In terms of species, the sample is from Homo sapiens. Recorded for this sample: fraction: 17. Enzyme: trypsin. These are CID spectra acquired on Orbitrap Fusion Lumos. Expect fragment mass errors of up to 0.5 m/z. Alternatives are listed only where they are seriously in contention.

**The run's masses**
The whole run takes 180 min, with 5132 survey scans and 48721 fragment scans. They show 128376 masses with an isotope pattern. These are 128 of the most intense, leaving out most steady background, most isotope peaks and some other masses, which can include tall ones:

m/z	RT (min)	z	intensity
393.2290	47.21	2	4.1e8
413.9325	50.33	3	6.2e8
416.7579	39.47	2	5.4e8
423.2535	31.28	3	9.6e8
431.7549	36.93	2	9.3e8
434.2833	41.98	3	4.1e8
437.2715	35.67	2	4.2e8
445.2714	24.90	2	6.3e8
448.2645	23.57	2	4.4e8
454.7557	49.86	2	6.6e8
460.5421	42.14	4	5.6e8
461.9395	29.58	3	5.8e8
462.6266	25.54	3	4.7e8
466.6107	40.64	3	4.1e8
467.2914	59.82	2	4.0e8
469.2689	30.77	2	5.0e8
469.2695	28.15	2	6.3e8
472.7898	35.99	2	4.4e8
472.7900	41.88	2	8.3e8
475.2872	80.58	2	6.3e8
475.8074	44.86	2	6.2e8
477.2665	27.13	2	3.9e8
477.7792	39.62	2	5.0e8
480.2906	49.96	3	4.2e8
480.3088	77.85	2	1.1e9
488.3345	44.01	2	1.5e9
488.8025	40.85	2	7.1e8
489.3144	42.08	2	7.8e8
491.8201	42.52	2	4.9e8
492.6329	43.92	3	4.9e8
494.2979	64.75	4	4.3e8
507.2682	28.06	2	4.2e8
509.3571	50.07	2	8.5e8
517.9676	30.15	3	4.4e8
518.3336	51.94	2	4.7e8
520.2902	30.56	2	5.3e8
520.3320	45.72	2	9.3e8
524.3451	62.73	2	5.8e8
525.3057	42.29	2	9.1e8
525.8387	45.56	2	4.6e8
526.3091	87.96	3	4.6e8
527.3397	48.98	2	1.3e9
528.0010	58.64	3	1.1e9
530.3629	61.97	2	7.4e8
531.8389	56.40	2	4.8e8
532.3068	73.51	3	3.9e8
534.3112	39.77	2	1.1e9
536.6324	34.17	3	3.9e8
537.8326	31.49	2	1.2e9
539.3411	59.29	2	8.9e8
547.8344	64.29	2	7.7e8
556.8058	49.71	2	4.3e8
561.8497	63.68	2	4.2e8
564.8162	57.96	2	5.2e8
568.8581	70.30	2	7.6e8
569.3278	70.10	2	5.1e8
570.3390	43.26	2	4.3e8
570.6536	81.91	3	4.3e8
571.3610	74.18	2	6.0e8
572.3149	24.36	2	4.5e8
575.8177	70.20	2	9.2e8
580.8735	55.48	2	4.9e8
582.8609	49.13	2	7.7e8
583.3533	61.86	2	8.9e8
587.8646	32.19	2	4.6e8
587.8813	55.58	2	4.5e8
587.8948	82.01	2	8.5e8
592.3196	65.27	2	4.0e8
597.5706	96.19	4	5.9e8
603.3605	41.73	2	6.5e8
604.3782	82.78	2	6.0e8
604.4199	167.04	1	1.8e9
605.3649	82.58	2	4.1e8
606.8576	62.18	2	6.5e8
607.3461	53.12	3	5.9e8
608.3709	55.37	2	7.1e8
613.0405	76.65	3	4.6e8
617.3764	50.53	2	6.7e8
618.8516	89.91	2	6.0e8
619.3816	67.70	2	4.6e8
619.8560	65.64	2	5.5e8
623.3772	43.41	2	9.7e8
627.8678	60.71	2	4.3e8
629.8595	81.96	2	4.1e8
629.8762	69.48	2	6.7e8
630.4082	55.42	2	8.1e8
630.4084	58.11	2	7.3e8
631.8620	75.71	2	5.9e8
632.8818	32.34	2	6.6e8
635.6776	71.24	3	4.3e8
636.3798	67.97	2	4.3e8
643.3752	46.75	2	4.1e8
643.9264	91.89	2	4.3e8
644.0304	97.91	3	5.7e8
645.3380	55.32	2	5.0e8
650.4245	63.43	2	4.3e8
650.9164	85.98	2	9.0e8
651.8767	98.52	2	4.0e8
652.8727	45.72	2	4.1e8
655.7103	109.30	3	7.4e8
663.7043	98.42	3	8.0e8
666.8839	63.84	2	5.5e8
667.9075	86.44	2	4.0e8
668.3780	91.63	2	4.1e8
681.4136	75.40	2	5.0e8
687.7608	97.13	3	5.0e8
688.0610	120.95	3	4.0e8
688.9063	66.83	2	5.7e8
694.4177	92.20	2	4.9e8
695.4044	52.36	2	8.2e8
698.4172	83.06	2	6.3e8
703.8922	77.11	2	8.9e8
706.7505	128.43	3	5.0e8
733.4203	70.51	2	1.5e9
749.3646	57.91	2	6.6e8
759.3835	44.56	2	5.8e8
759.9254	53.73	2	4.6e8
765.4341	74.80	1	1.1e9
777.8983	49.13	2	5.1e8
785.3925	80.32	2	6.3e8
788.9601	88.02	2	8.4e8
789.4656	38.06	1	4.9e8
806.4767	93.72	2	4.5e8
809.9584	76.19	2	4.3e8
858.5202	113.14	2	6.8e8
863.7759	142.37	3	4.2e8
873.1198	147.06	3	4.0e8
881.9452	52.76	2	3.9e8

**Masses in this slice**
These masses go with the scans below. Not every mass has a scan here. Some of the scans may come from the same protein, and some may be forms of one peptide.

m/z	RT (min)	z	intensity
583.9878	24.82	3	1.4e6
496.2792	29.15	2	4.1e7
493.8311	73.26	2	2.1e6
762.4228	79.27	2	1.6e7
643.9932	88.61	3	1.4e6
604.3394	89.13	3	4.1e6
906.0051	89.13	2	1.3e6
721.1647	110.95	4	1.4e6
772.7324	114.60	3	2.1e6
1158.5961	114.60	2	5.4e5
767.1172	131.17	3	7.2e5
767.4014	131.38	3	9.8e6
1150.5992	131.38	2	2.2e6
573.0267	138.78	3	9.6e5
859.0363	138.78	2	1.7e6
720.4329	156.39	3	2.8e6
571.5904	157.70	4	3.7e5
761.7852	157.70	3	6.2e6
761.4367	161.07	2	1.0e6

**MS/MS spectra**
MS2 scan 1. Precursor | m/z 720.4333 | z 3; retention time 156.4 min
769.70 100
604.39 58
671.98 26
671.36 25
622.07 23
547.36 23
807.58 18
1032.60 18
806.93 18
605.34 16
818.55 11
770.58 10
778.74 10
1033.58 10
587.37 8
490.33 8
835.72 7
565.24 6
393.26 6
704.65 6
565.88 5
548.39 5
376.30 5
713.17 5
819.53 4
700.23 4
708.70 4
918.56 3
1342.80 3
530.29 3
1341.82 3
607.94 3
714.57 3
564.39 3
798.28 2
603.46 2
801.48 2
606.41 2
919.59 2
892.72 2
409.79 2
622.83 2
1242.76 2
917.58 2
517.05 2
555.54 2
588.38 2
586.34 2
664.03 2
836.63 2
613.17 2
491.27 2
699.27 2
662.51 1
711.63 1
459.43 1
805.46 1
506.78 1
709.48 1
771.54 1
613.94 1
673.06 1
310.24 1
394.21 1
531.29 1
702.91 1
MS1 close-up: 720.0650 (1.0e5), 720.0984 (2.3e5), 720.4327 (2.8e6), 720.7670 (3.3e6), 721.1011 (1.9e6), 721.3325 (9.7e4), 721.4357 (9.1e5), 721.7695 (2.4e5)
Top hit: [TMT6plex]-ILFSDLNPLVTLGGNK[TMT6plex] (0.99)
Source protein: NAD-capped RNA hydrolase NUDT12 (NUDT12, Q9BQG2)
What each peak is: 376.30 = y1, 409.79 = y6^2, 490.33 = y2, 491.27 = y2 isotope, 530.29 = y3-17, 531.29 = y3-17 isotope, 547.36 = y3, 548.39 = y3 isotope, 564.39 = y9^2, 587.37 = y4-17, 588.38 = y4-17 isotope, 603.46 = b3, 604.39 = y4, 605.34 = y4 isotope, 622.07 = b9^2, 671.36 = b10^2, 713.17 = b11-18^2, 714.57 = precursor-18^3, 769.70 = b12-18^2, 778.74 = b12^2 or y13^2, 801.48 = y6-17, 806.93 = b13^2, 818.55 = y6, 819.53 = y6 isotope, 835.72 = b14^2, 892.72 = b15^2, 918.56 = b6, 919.59 = b6 isotope, 1032.60 = b7, 1033.58 = b7 isotope, 1242.76 = b9, 1341.82 = b10, 1342.80 = b10 isotope

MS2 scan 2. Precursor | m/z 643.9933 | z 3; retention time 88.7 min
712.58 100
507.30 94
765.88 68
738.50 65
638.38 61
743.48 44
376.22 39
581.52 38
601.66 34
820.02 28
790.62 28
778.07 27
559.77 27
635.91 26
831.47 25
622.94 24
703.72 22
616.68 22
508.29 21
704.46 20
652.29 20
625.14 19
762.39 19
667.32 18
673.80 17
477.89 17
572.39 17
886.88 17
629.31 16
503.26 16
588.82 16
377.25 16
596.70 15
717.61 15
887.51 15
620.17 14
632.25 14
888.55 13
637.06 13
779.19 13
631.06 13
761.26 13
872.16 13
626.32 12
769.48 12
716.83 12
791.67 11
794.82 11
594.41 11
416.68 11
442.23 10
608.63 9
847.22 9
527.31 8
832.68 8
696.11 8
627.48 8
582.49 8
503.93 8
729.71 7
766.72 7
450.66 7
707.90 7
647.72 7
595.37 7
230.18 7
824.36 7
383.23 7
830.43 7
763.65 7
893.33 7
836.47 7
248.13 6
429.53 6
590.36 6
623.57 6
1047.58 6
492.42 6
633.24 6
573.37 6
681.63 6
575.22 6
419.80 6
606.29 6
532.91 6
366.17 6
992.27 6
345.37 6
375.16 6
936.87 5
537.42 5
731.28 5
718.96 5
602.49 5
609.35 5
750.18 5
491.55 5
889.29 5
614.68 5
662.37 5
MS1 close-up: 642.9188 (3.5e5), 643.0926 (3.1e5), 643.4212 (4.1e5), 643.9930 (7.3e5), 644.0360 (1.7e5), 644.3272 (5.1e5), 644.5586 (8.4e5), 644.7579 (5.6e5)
Top hit: [TMT6plex]-LC[Carbamidomethyl]SIQSENMMMK[TMT6plex] (0.99)
Source protein: GRIP and coiled-coil domain-containing protein 2 (GCC2, Q8IWJ2)
What each peak is: 376.22 = y1, 442.23 = y5^2, 503.26 = b2, 507.30 = y2, 508.29 = y2 isotope, 572.39 = b8-18^2 or b3-18, 581.52 = b8^2, 590.36 = b3, 638.38 = y3, 712.58 = b10^2, 769.48 = y4, 778.07 = b11^2, 794.82 = y11^2, 831.47 = b5, 1047.58 = b7

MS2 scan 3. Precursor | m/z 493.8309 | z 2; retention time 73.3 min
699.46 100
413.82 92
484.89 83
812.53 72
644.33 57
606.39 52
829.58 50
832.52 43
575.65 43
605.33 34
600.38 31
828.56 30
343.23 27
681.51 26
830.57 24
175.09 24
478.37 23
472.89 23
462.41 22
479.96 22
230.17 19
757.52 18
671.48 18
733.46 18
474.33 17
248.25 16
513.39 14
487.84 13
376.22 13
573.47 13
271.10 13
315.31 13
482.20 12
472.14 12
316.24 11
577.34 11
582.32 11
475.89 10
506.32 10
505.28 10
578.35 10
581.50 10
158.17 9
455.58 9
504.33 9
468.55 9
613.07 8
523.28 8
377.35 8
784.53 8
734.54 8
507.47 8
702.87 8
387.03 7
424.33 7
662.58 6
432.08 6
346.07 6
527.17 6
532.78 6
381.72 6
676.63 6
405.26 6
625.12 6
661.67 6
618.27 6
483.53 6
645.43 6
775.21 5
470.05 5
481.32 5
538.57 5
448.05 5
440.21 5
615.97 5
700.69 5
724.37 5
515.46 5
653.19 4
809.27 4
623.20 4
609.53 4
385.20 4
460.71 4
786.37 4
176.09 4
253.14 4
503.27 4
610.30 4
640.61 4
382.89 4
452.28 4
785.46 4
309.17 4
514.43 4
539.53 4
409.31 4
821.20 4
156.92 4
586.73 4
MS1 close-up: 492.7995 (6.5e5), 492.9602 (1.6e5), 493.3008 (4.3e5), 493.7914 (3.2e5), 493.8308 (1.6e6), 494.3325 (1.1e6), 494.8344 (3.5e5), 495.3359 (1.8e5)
Top hit: [TMT6plex]-LAVSVLR (0.99)
Source protein: Protein furry homolog-like (FRYL, O94915)
What each peak is: 175.09 = y1, 315.31 = a1, 343.23 = b1, 474.33 = y4, 484.89 = precursor-18^2, 513.39 = b3, 514.43 = b3 isotope, 573.47 = y5, 582.32 = b4-18, 600.38 = b4, 644.33 = y6, 645.43 = y6 isotope, 671.48 = a5, 681.51 = b5-18, 699.46 = b5, 784.53 = a6, 812.53 = b6

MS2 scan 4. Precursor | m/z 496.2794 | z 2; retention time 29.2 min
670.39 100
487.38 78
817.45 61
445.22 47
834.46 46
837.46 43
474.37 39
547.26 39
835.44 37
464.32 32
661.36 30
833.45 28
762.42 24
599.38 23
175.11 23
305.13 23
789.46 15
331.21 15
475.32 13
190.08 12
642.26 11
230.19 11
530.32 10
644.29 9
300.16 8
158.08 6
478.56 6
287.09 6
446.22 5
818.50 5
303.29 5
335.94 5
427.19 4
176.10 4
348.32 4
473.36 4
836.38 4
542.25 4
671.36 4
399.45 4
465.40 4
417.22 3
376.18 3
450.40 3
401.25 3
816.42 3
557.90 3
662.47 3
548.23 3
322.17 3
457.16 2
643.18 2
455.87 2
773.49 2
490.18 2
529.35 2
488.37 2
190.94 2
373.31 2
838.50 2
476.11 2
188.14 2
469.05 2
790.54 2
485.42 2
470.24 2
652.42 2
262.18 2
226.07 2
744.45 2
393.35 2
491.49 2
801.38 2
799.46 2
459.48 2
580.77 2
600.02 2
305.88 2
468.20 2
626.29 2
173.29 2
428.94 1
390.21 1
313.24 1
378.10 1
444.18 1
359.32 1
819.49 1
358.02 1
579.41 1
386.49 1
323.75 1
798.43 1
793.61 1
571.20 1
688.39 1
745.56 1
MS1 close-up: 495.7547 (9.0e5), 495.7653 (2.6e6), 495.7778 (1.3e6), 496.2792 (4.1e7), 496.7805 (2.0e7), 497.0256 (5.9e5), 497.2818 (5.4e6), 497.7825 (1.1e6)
Top hit: [TMT6plex]-TNPGAFR (0.99)
Source protein: Protein furry homolog-like (FRYL, O94915)
What each peak is: 158.08 = y1-17, 175.11 = y1, 303.29 = a1, 305.13 = y2-17, 322.17 = y2, 331.21 = b1, 376.18 = y3-17, 417.22 = a2, 427.19 = b2-18, 445.22 = b2, 446.22 = b2 isotope, 450.40 = y4, 487.38 = precursor-18^2, 530.32 = y5-17, 542.25 = b3, 547.26 = y5, 548.23 = y5 isotope, 599.38 = b4, 644.29 = y6-17, 661.36 = y6, 662.47 = y6 isotope, 670.39 = b5, 671.36 = b5 isotope, 789.46 = a6, 817.45 = b6, 818.50 = b6 isotope

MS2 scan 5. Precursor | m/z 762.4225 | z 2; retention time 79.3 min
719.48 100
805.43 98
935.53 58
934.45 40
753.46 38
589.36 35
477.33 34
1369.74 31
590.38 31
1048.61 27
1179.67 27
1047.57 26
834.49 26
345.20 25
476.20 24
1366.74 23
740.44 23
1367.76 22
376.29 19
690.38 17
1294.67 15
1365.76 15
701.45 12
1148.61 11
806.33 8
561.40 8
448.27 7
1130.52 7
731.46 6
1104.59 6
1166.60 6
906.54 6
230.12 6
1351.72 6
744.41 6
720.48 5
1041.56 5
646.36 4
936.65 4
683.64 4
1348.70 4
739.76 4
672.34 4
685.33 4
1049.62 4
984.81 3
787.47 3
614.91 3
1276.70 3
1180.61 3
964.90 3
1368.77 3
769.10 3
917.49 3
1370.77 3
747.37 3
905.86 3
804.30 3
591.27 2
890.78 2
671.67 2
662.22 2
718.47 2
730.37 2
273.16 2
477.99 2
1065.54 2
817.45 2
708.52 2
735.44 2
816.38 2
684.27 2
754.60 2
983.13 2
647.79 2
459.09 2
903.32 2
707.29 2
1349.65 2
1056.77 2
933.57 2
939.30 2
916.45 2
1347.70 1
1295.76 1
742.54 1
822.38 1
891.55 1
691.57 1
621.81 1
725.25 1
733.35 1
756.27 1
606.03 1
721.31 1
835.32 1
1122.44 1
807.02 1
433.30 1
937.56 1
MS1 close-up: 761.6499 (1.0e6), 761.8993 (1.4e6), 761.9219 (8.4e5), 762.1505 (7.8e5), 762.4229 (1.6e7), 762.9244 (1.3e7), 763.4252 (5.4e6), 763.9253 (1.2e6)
Top hit: [TMT6plex]-DMLTDEITK[TMT6plex] (0.99)
Source protein: Focadhesin (FOCAD, Q5VW36)
What each peak is: 345.20 = b1, 376.29 = y1, 448.27 = a2, 476.20 = b2, 477.33 = y2, 561.40 = a3, 589.36 = b3, 672.34 = b4-18, 690.38 = b4, 691.57 = b4 isotope, 701.45 = y4-18, 719.48 = y4, 720.48 = y4 isotope, 753.46 = precursor-18^2, 787.47 = b5-18, 805.43 = b5, 806.33 = b5 isotope, 834.49 = y5, 835.32 = y5 isotope, 906.54 = a6, 917.49 = y6-18, 934.45 = b6, 935.53 = y6, 936.65 = y6 isotope, 1047.57 = b7, 1048.61 = y7, 1049.62 = y7 isotope, 1130.52 = b8-18, 1148.61 = b8, 1179.67 = y8, 1180.61 = y8 isotope

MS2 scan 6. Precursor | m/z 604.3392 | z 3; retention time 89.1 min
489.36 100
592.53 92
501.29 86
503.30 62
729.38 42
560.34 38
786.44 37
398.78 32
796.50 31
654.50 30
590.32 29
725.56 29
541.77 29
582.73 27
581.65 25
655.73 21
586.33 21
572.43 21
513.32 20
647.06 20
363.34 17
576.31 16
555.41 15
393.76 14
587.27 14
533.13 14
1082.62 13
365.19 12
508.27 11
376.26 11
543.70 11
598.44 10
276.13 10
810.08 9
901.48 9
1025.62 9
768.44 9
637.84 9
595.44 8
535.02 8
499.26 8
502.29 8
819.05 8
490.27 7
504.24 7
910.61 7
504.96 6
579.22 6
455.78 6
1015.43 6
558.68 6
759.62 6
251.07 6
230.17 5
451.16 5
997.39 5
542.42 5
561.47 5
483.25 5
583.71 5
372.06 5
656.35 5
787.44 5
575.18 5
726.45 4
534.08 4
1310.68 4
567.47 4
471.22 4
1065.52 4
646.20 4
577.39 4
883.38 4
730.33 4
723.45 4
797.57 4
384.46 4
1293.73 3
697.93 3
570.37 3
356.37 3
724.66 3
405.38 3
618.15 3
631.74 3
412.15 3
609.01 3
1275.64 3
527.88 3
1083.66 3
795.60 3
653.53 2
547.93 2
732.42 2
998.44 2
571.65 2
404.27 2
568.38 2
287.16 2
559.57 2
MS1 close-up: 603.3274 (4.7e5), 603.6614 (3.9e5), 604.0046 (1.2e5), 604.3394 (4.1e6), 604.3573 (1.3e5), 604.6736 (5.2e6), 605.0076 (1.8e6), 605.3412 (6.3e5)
Top hit: [TMT6plex]-ILVVAANDGPMPQTR (0.99)
Source protein: Elongation factor Tu, mitochondrial (TUFM, P49411)
What each peak is: 276.13 = y2, 363.34 = b5^2, 365.19 = y6^2, 393.76 = y7^2, 398.78 = b6^2, 404.27 = y3, 455.78 = b7^2, 483.25 = y4-18, 499.26 = y9-18^2, 501.29 = y4, 502.29 = y4 isotope, 508.27 = y9^2, 513.32 = b8^2, 541.77 = b9^2, 543.70 = y10^2, 555.41 = b3, 581.65 = b10-18^2, 590.32 = b10^2, 598.44 = precursor-18^3, 647.06 = b11-18^2, 654.50 = b4, 725.56 = b5, 726.45 = b5 isotope, 729.38 = y6, 730.33 = y6 isotope, 768.44 = b13^2 or y7-18, 786.44 = y7, 787.44 = y7 isotope, 796.50 = b6, 797.57 = b6 isotope, 810.08 = b14-18^2, 819.05 = b14^2, 883.38 = y8-18, 901.48 = y8, 910.61 = b7, 1015.43 = y9, 1025.62 = b8, 1082.62 = b9, 1083.66 = b9 isotope, 1293.73 = b11-17, 1310.68 = b11

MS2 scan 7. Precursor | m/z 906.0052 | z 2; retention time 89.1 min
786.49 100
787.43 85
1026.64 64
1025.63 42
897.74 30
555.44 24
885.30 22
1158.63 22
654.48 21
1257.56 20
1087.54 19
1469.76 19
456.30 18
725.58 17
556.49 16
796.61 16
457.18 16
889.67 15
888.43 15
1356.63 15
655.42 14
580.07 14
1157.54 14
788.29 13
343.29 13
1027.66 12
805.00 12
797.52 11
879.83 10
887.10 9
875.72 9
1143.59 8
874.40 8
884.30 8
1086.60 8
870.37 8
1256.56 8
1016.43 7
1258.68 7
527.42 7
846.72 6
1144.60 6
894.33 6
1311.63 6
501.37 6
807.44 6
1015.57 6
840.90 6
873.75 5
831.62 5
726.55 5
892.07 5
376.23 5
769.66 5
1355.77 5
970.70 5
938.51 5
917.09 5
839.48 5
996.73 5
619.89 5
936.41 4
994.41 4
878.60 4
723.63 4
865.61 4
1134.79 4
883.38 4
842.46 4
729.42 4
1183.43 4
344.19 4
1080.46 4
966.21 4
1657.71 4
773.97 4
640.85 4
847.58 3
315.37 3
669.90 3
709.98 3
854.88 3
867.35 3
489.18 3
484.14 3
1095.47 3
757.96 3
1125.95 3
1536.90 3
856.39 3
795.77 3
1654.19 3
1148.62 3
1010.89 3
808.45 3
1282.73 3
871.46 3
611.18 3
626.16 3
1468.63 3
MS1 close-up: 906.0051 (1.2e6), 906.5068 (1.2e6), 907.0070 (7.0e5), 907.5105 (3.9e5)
The same neutral mass as scan 6, at another charge and at about the same time. The peaks in common include that scan's b4, b5, b6, b8, y4, y6, y7 and y9.
Top hit: [TMT6plex]-ILVVAANDGPMPQTR (0.99)
Source protein: Elongation factor Tu, mitochondrial (TUFM, P49411)
What each peak is: 315.37 = a1, 343.29 = b1, 456.30 = b2, 501.37 = y4, 527.42 = a3, 555.44 = b3, 654.48 = b4, 725.58 = b5, 726.55 = b5 isotope, 729.42 = y6, 786.49 = y7, 796.61 = b6, 883.38 = y8-18, 1015.57 = y9, 1025.63 = b8, 1086.60 = y10, 1157.54 = y11, 1256.56 = y12, 1282.73 = a11, 1355.77 = y13

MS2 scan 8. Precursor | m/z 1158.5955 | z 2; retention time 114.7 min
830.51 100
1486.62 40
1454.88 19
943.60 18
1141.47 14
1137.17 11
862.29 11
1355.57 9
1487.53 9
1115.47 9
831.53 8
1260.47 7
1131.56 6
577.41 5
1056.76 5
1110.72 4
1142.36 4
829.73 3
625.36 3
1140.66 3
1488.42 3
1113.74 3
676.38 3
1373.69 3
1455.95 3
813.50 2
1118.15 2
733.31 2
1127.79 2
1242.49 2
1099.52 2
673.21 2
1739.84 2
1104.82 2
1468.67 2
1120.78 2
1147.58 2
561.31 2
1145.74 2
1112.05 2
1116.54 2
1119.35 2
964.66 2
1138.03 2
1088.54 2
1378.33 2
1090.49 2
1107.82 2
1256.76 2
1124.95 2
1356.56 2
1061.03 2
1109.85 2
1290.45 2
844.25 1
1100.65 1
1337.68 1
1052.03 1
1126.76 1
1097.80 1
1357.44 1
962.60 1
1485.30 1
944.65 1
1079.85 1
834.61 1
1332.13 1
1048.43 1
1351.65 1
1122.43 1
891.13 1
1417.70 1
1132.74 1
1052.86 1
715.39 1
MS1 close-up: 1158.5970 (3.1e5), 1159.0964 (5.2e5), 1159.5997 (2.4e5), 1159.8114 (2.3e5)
Top hit: [Acetyl]-M[Oxidation]EELDGEPTVTLIPGVNSK[TMT6plex] (0.99)
Source protein: Nuclear pore complex protein Nup85 (NUP85, Q9BW27)
What each peak is: 577.41 = y3, 813.50 = y6-17, 830.51 = y6, 831.53 = y6 isotope, 862.29 = b7, 943.60 = y7, 944.65 = y7 isotope, 1056.76 = y8, 1131.56 = a10, 1140.66 = y9-17, 1141.47 = b10-18, 1142.36 = b10-18 isotope, 1242.49 = b11-18, 1260.47 = b11, 1355.57 = b12-18, 1356.56 = b12-18 isotope, 1373.69 = b12, 1454.88 = y12, 1455.95 = y12 isotope, 1468.67 = b13-18, 1486.62 = b13, 1487.53 = b13 isotope, 1739.84 = b16

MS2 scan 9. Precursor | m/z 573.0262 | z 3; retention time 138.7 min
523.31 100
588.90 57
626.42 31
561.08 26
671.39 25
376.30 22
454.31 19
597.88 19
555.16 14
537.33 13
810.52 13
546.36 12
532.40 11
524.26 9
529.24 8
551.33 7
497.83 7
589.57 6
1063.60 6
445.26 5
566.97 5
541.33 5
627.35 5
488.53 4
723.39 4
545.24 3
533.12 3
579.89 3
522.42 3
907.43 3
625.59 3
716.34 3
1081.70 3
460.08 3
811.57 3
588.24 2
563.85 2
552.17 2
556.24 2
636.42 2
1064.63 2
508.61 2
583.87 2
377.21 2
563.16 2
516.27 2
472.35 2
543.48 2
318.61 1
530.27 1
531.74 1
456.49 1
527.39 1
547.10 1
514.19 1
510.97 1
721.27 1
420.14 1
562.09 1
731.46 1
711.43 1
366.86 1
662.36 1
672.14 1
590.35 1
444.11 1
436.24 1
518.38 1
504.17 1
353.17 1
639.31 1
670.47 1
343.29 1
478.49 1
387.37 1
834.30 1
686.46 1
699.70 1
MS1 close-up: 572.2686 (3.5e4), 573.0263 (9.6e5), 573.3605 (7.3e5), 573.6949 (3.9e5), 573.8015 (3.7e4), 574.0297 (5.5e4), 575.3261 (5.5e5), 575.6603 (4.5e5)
Top hit: [TMT6plex]-IIGIPSPSSLFK[TMT6plex] (0.99)
Source protein: Protein furry homolog-like (FRYL, O94915)
What each peak is: 376.30 = y1, 377.21 = y1 isotope, 454.31 = y6^2 or b7^2, 523.31 = y2, 524.26 = y2 isotope, 532.40 = b9-18^2, 537.33 = y8-18^2, 541.33 = b9^2, 546.36 = y8^2, 588.90 = b10-18^2, 597.88 = b10^2, 626.42 = b4, 627.35 = b4 isotope, 636.42 = y3, 671.39 = b11^2, 810.52 = y5 or b6, 1063.60 = b9-18, 1064.63 = b9-18 isotope, 1081.70 = b9

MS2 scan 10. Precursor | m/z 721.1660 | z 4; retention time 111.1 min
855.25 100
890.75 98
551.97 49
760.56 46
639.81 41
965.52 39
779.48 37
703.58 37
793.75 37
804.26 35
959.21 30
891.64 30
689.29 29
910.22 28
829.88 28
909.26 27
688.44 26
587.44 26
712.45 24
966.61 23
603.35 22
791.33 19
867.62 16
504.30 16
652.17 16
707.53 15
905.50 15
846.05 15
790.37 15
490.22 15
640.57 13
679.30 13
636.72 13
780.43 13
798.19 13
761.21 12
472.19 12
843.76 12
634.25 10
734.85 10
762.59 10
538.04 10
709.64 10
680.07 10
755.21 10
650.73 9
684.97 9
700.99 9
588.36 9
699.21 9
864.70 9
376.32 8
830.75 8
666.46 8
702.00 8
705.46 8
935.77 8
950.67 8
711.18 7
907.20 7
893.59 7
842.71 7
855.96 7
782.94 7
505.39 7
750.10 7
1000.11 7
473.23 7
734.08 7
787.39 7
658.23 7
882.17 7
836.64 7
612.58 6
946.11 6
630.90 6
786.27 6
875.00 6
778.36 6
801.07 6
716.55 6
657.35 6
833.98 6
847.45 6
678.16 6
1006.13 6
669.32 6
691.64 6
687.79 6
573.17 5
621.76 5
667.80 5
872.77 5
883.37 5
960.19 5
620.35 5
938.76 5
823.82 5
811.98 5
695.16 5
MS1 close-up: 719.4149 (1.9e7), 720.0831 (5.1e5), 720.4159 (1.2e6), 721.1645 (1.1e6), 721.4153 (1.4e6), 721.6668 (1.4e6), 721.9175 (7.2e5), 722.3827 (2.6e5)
Top hit: [TMT6plex]-LEPPLWHAEFTK[TMT6plex]EELVQK[TMT6plex] (0.99)
Source protein: GRIP and coiled-coil domain-containing protein 2 (GCC2, Q8IWJ2)
What each peak is: 376.32 = y1, 472.19 = b2, 504.30 = y2, 505.39 = y2 isotope, 551.97 = b7^2, 587.44 = b8^2, 603.35 = y3, 639.81 = y12^3, 652.17 = b9^2, 666.46 = b4, 760.56 = b15^3, 779.48 = b5, 780.43 = b5 isotope, 790.37 = y9^2, 793.75 = b16^3, 804.26 = y16^3, 855.25 = y10^2, 890.75 = y11^2, 959.21 = y12^2, 965.52 = b6, 966.61 = b6 isotope

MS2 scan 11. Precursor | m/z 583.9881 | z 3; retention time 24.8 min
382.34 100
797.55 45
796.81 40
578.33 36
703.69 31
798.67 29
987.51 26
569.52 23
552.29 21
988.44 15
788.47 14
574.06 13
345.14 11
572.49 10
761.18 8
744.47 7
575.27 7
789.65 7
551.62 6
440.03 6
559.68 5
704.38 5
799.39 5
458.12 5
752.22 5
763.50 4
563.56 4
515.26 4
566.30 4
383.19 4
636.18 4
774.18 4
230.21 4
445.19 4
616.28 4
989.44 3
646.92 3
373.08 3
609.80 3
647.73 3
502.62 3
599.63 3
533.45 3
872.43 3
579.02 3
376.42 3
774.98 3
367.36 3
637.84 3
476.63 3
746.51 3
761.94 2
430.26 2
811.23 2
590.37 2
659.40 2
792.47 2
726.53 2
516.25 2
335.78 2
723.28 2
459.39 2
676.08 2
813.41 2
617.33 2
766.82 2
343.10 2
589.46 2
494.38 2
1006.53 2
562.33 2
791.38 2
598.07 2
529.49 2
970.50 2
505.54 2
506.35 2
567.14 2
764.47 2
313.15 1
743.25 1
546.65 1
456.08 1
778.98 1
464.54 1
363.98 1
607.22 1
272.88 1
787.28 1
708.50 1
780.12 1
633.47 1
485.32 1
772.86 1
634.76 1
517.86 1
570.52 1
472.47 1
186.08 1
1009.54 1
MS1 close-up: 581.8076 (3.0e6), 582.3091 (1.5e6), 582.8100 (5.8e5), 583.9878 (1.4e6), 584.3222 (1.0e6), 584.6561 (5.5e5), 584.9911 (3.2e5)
Top hit: [TMT6plex]-DLGTQQDSSGK[TMT6plex]R (0.99)
Source protein: Little elongation complex subunit 1 (ICE1, Q9Y2F5)
What each peak is: 345.14 = b1, 382.34 = y5^2, 430.26 = a2, 458.12 = b2, 515.26 = b3, 572.49 = b9-18^2 or y3-17, 578.33 = precursor-18^3, 616.28 = b4, 617.33 = b4 isotope, 646.92 = y10^2, 659.40 = y4-17, 703.69 = y11^2, 744.47 = b5, 763.50 = y5, 764.47 = y5 isotope, 788.47 = b11^2, 872.43 = b6, 987.51 = b7, 988.44 = b7 isotope

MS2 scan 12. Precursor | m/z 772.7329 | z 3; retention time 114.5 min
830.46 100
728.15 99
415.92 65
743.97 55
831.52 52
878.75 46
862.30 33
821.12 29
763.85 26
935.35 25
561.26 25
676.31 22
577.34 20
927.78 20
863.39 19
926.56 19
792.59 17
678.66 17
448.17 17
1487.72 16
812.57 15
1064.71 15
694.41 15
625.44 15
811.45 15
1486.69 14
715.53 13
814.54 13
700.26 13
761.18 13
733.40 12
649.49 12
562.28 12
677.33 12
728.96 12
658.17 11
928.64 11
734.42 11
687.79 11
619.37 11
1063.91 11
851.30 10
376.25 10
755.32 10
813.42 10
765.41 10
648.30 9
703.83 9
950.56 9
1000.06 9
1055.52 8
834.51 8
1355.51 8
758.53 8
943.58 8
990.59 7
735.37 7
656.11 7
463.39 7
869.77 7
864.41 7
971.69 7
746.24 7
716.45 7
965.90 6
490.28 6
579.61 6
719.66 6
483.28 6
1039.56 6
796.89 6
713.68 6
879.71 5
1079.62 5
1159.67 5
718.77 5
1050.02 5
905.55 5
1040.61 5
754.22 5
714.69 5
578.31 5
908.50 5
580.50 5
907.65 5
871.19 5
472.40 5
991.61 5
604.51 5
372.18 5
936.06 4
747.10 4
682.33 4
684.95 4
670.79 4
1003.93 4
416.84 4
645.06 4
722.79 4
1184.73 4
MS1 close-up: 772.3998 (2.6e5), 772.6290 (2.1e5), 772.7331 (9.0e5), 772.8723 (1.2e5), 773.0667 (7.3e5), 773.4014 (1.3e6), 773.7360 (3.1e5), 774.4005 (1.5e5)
Same neutral mass as scan 8, at another charge and at about the same time. Shared peaks include that scan's b7, b13, y3, y6 and y7.
Top hit: [Acetyl]-M[Oxidation]EELDGEPTVTLIPGVNSK[TMT6plex] (0.99)
Source protein: Nuclear pore complex protein Nup85 (NUP85, Q9BW27)
What each peak is: 376.25 = y1, 415.92 = y6^2, 448.17 = b3, 463.39 = y2, 472.40 = y7^2, 561.26 = b4, 562.28 = b4 isotope, 577.34 = y3, 578.31 = y3 isotope, 648.30 = a5, 658.17 = b5-18, 676.31 = y4 or b5, 687.79 = b12^2, 728.15 = y12^2, 733.40 = y5, 743.97 = b13^2, 792.59 = y13^2 or b14^2, 821.12 = y14^2 or b15^2, 830.46 = y6, 831.52 = y6 isotope, 862.30 = b7, 863.39 = b7 isotope, 878.75 = y15^2, 927.78 = b17^2, 935.35 = y16^2, 943.58 = y7, 990.59 = y17-18^2, 1486.69 = b13, 1487.72 = b13 isotope

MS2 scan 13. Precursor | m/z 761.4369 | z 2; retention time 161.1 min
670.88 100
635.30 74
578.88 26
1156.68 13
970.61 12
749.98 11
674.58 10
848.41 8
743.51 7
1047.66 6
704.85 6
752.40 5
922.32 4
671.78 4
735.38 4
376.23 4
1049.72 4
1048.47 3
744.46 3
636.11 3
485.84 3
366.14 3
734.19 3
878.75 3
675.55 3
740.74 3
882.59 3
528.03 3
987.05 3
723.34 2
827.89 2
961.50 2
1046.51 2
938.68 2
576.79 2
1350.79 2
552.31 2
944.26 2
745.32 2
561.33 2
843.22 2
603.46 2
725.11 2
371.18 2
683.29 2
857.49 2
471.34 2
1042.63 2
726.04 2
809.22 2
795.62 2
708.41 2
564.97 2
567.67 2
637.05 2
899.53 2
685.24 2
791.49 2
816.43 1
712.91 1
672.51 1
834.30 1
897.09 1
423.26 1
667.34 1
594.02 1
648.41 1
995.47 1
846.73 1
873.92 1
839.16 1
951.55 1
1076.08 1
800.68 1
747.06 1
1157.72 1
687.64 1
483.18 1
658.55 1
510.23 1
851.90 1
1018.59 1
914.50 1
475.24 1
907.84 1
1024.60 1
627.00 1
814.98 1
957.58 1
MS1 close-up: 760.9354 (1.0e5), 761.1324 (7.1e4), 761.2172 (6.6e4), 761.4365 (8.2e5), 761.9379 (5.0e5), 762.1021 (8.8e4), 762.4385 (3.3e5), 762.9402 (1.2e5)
Top hit: [TMT6plex]-AIFLPQAWLAY (0.75)
Source protein: Focadhesin (FOCAD, Q5VW36), if the peptide is right
What each peak is: 366.14 = y3, 552.31 = y4, 561.33 = b3, 674.58 = b4, 675.55 = b4 isotope, 743.51 = a5, 752.40 = precursor-18^2, 848.41 = y7, 882.59 = b6-17, 961.50 = y8, 970.61 = b7, 1156.68 = b8, 1157.72 = b8 isotope

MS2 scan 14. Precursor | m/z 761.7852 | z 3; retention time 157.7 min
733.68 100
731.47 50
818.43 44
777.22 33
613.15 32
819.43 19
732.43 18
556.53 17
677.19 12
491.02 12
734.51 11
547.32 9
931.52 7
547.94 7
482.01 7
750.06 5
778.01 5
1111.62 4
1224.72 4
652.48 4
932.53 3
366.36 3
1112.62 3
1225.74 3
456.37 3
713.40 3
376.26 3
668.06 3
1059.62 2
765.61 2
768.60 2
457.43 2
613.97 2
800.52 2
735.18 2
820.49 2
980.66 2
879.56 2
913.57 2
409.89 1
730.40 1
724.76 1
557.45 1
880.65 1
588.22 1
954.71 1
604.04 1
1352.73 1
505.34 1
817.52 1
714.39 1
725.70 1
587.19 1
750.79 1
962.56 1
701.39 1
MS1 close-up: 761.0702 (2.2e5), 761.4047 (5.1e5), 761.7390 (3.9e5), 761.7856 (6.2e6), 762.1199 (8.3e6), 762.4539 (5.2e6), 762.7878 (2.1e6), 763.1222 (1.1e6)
Top hit: [TMT6plex]-LLPVINTMLQLSPEEK[TMT6plex] (0.99)
Source protein: GRIP and coiled-coil domain-containing protein 2 (GCC2, Q8IWJ2) (or a close relative)
What each peak is: 366.36 = y4^2, 376.26 = y1, 456.37 = b2, 491.02 = b7^2, 547.32 = b8-18^2, 556.53 = b8^2, 613.15 = b9^2, 652.48 = b4, 668.06 = b10-18^2, 677.19 = b10^2, 713.40 = y4-18, 714.39 = y4-18 isotope, 731.47 = y4, 732.43 = y4 isotope, 733.68 = b11^2, 765.61 = b5, 777.22 = b12^2, 818.43 = y5, 819.43 = y5 isotope, 931.52 = y6, 932.53 = y6 isotope, 1059.62 = y7, 1111.62 = b8, 1112.62 = b8 isotope, 1224.72 = b9, 1225.74 = b9 isotope

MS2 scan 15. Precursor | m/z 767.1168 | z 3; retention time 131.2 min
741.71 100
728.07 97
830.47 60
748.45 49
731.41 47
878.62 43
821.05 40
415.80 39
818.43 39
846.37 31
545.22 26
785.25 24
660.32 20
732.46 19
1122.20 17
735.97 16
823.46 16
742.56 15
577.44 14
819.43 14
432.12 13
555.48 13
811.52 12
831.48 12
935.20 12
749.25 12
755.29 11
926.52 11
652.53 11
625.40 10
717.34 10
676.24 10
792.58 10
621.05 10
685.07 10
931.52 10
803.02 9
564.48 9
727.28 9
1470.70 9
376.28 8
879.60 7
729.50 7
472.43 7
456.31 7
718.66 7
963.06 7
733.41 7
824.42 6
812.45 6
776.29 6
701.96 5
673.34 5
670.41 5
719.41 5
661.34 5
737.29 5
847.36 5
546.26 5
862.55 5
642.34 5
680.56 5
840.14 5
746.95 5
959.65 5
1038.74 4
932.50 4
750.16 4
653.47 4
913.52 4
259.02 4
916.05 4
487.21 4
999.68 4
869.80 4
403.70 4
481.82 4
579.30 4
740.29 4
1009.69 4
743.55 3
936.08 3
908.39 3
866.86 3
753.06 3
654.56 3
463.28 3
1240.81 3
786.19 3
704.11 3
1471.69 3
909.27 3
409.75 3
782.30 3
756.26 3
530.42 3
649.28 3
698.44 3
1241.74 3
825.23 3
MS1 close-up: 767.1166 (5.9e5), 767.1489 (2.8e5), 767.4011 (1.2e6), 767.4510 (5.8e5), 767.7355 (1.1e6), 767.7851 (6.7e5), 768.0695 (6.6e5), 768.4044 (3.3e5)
Against scan 14, the neutral mass is about 15.99 Da heavier. Recurring here: that scan's b2, b4, y1, y4, y5 and y6. Moved by the same mass, divided by the ion's charge: scan 14's b8^2 to 564.48, b9 to 1240.81, b9^2 to 621.05, b10^2 to 685.07, b11^2 to 741.71.
Top hit: [TMT6plex]-LLPVINTM[Oxidation]LQLSPEEK[TMT6plex] (0.90)
Source protein: GRIP and coiled-coil domain-containing protein 2 (GCC2, Q8IWJ2) (or a close relative)
What each peak is: 376.28 = y1, 456.31 = b2, 555.48 = b8-18^2, 564.48 = b8^2, 621.05 = b9^2, 652.53 = b4, 653.47 = b4 isotope, 660.32 = y9^2, 685.07 = b10^2, 731.41 = y4, 732.46 = y4 isotope, 741.71 = b11^2, 785.25 = b12^2, 818.43 = y5, 819.43 = y5 isotope, 862.55 = b6-17, 931.52 = y6, 932.50 = y6 isotope, 1240.81 = b9, 1241.74 = b9 isotope

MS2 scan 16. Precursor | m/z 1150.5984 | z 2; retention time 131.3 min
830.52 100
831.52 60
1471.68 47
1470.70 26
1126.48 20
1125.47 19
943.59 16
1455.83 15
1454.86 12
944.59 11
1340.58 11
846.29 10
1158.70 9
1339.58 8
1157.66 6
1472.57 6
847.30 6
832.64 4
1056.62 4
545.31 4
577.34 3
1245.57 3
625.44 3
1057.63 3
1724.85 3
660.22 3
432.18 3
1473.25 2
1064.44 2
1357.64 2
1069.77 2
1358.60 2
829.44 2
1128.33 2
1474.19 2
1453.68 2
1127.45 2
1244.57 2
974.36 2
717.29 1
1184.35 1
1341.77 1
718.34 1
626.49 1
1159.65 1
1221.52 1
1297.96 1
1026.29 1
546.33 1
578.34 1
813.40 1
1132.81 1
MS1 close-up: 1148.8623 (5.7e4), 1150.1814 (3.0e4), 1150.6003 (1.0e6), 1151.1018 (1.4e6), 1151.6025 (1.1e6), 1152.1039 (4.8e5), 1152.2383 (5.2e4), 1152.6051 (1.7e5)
Against scan 8, the neutral mass is about 15.99 Da lighter. Shared peaks include that scan's y3, y6, y7, y8 and y12. Shifted by that mass: scan 8's b7 to 846.29, b11 to 1244.57, b12 to 1357.64, b13 to 1470.70.
Top hit: [Acetyl]-MEELDGEPTVTLIPGVNSK[TMT6plex] (0.99)
Source protein: Nuclear pore complex protein Nup85 (NUP85, Q9BW27)
What each peak is: 432.18 = b3, 545.31 = b4, 546.33 = b4 isotope, 577.34 = y3, 578.34 = y3 isotope, 660.22 = b5, 717.29 = b6, 830.52 = y6, 831.52 = y6 isotope, 846.29 = b7, 847.30 = b7 isotope, 943.59 = y7, 944.59 = y7 isotope, 1056.62 = y8, 1057.63 = y8 isotope, 1125.47 = b10-18, 1126.48 = b10-17, 1127.45 = b10-17 isotope, 1157.66 = y9, 1244.57 = b11, 1339.58 = b12-18, 1340.58 = b12-17, 1341.77 = b12-17 isotope, 1357.64 = b12, 1358.60 = b12 isotope, 1454.86 = y12, 1470.70 = b13

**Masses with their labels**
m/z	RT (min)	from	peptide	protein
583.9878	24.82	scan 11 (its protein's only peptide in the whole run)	[TMT6plex]-DLGTQQDSSGK[TMT6plex]R	ICE1 (rests on one peptide)
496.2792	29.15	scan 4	[TMT6plex]-TNPGAFR	FRYL
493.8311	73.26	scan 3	[TMT6plex]-LAVSVLR	FRYL
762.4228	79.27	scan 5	[TMT6plex]-DMLTDEITK[TMT6plex]	FOCAD
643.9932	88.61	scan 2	[TMT6plex]-LC[Carbamidomethyl]SIQSENMMMK[TMT6plex]	GCC2
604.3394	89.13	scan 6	[TMT6plex]-ILVVAANDGPMPQTR	TUFM
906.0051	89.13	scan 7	[TMT6plex]-ILVVAANDGPMPQTR	TUFM
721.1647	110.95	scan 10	[TMT6plex]-LEPPLWHAEFTK[TMT6plex]EELVQK[TMT6plex]	GCC2
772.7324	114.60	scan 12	[Acetyl]-M[Oxidation]EELDGEPTVTLIPGVNSK[TMT6plex]	NUP85
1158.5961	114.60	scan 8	[Acetyl]-M[Oxidation]EELDGEPTVTLIPGVNSK[TMT6plex]	NUP85
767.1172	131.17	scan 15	[TMT6plex]-LLPVINTM[Oxidation]LQLSPEEK[TMT6plex]	GCC2 (or a close relative)
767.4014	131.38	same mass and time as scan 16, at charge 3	[Acetyl]-MEELDGEPTVTLIPGVNSK[TMT6plex]	NUP85
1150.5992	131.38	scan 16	[Acetyl]-MEELDGEPTVTLIPGVNSK[TMT6plex]	NUP85
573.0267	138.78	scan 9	[TMT6plex]-IIGIPSPSSLFK[TMT6plex]	FRYL
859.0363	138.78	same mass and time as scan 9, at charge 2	[TMT6plex]-IIGIPSPSSLFK[TMT6plex]	FRYL
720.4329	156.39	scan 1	[TMT6plex]-ILFSDLNPLVTLGGNK[TMT6plex]	NUDT12
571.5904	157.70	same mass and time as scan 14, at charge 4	[TMT6plex]-LLPVINTMLQLSPEEK[TMT6plex]	GCC2 (or a close relative)
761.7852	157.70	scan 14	[TMT6plex]-LLPVINTMLQLSPEEK[TMT6plex]	GCC2 (or a close relative)
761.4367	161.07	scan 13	[TMT6plex]-AIFLPQAWLAY (uncertain)	FOCAD, if the peptide is right

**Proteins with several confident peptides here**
- Scans 2, 10, 14 and 15: 3 peptides of GRIP and coiled-coil domain-containing protein 2 (GCC2, Q8IWJ2). These scans cover residues 1411-1422, 1547-1564 and 1638-1653 of its 1684 residues. 1 of the peptides could also come from a close relative.
- Scans 3, 4 and 9: 3 peptides of Protein furry homolog-like (FRYL, O94915). These scans cover residues 705-711, 908-919 and 943-949 of its 3013 residues.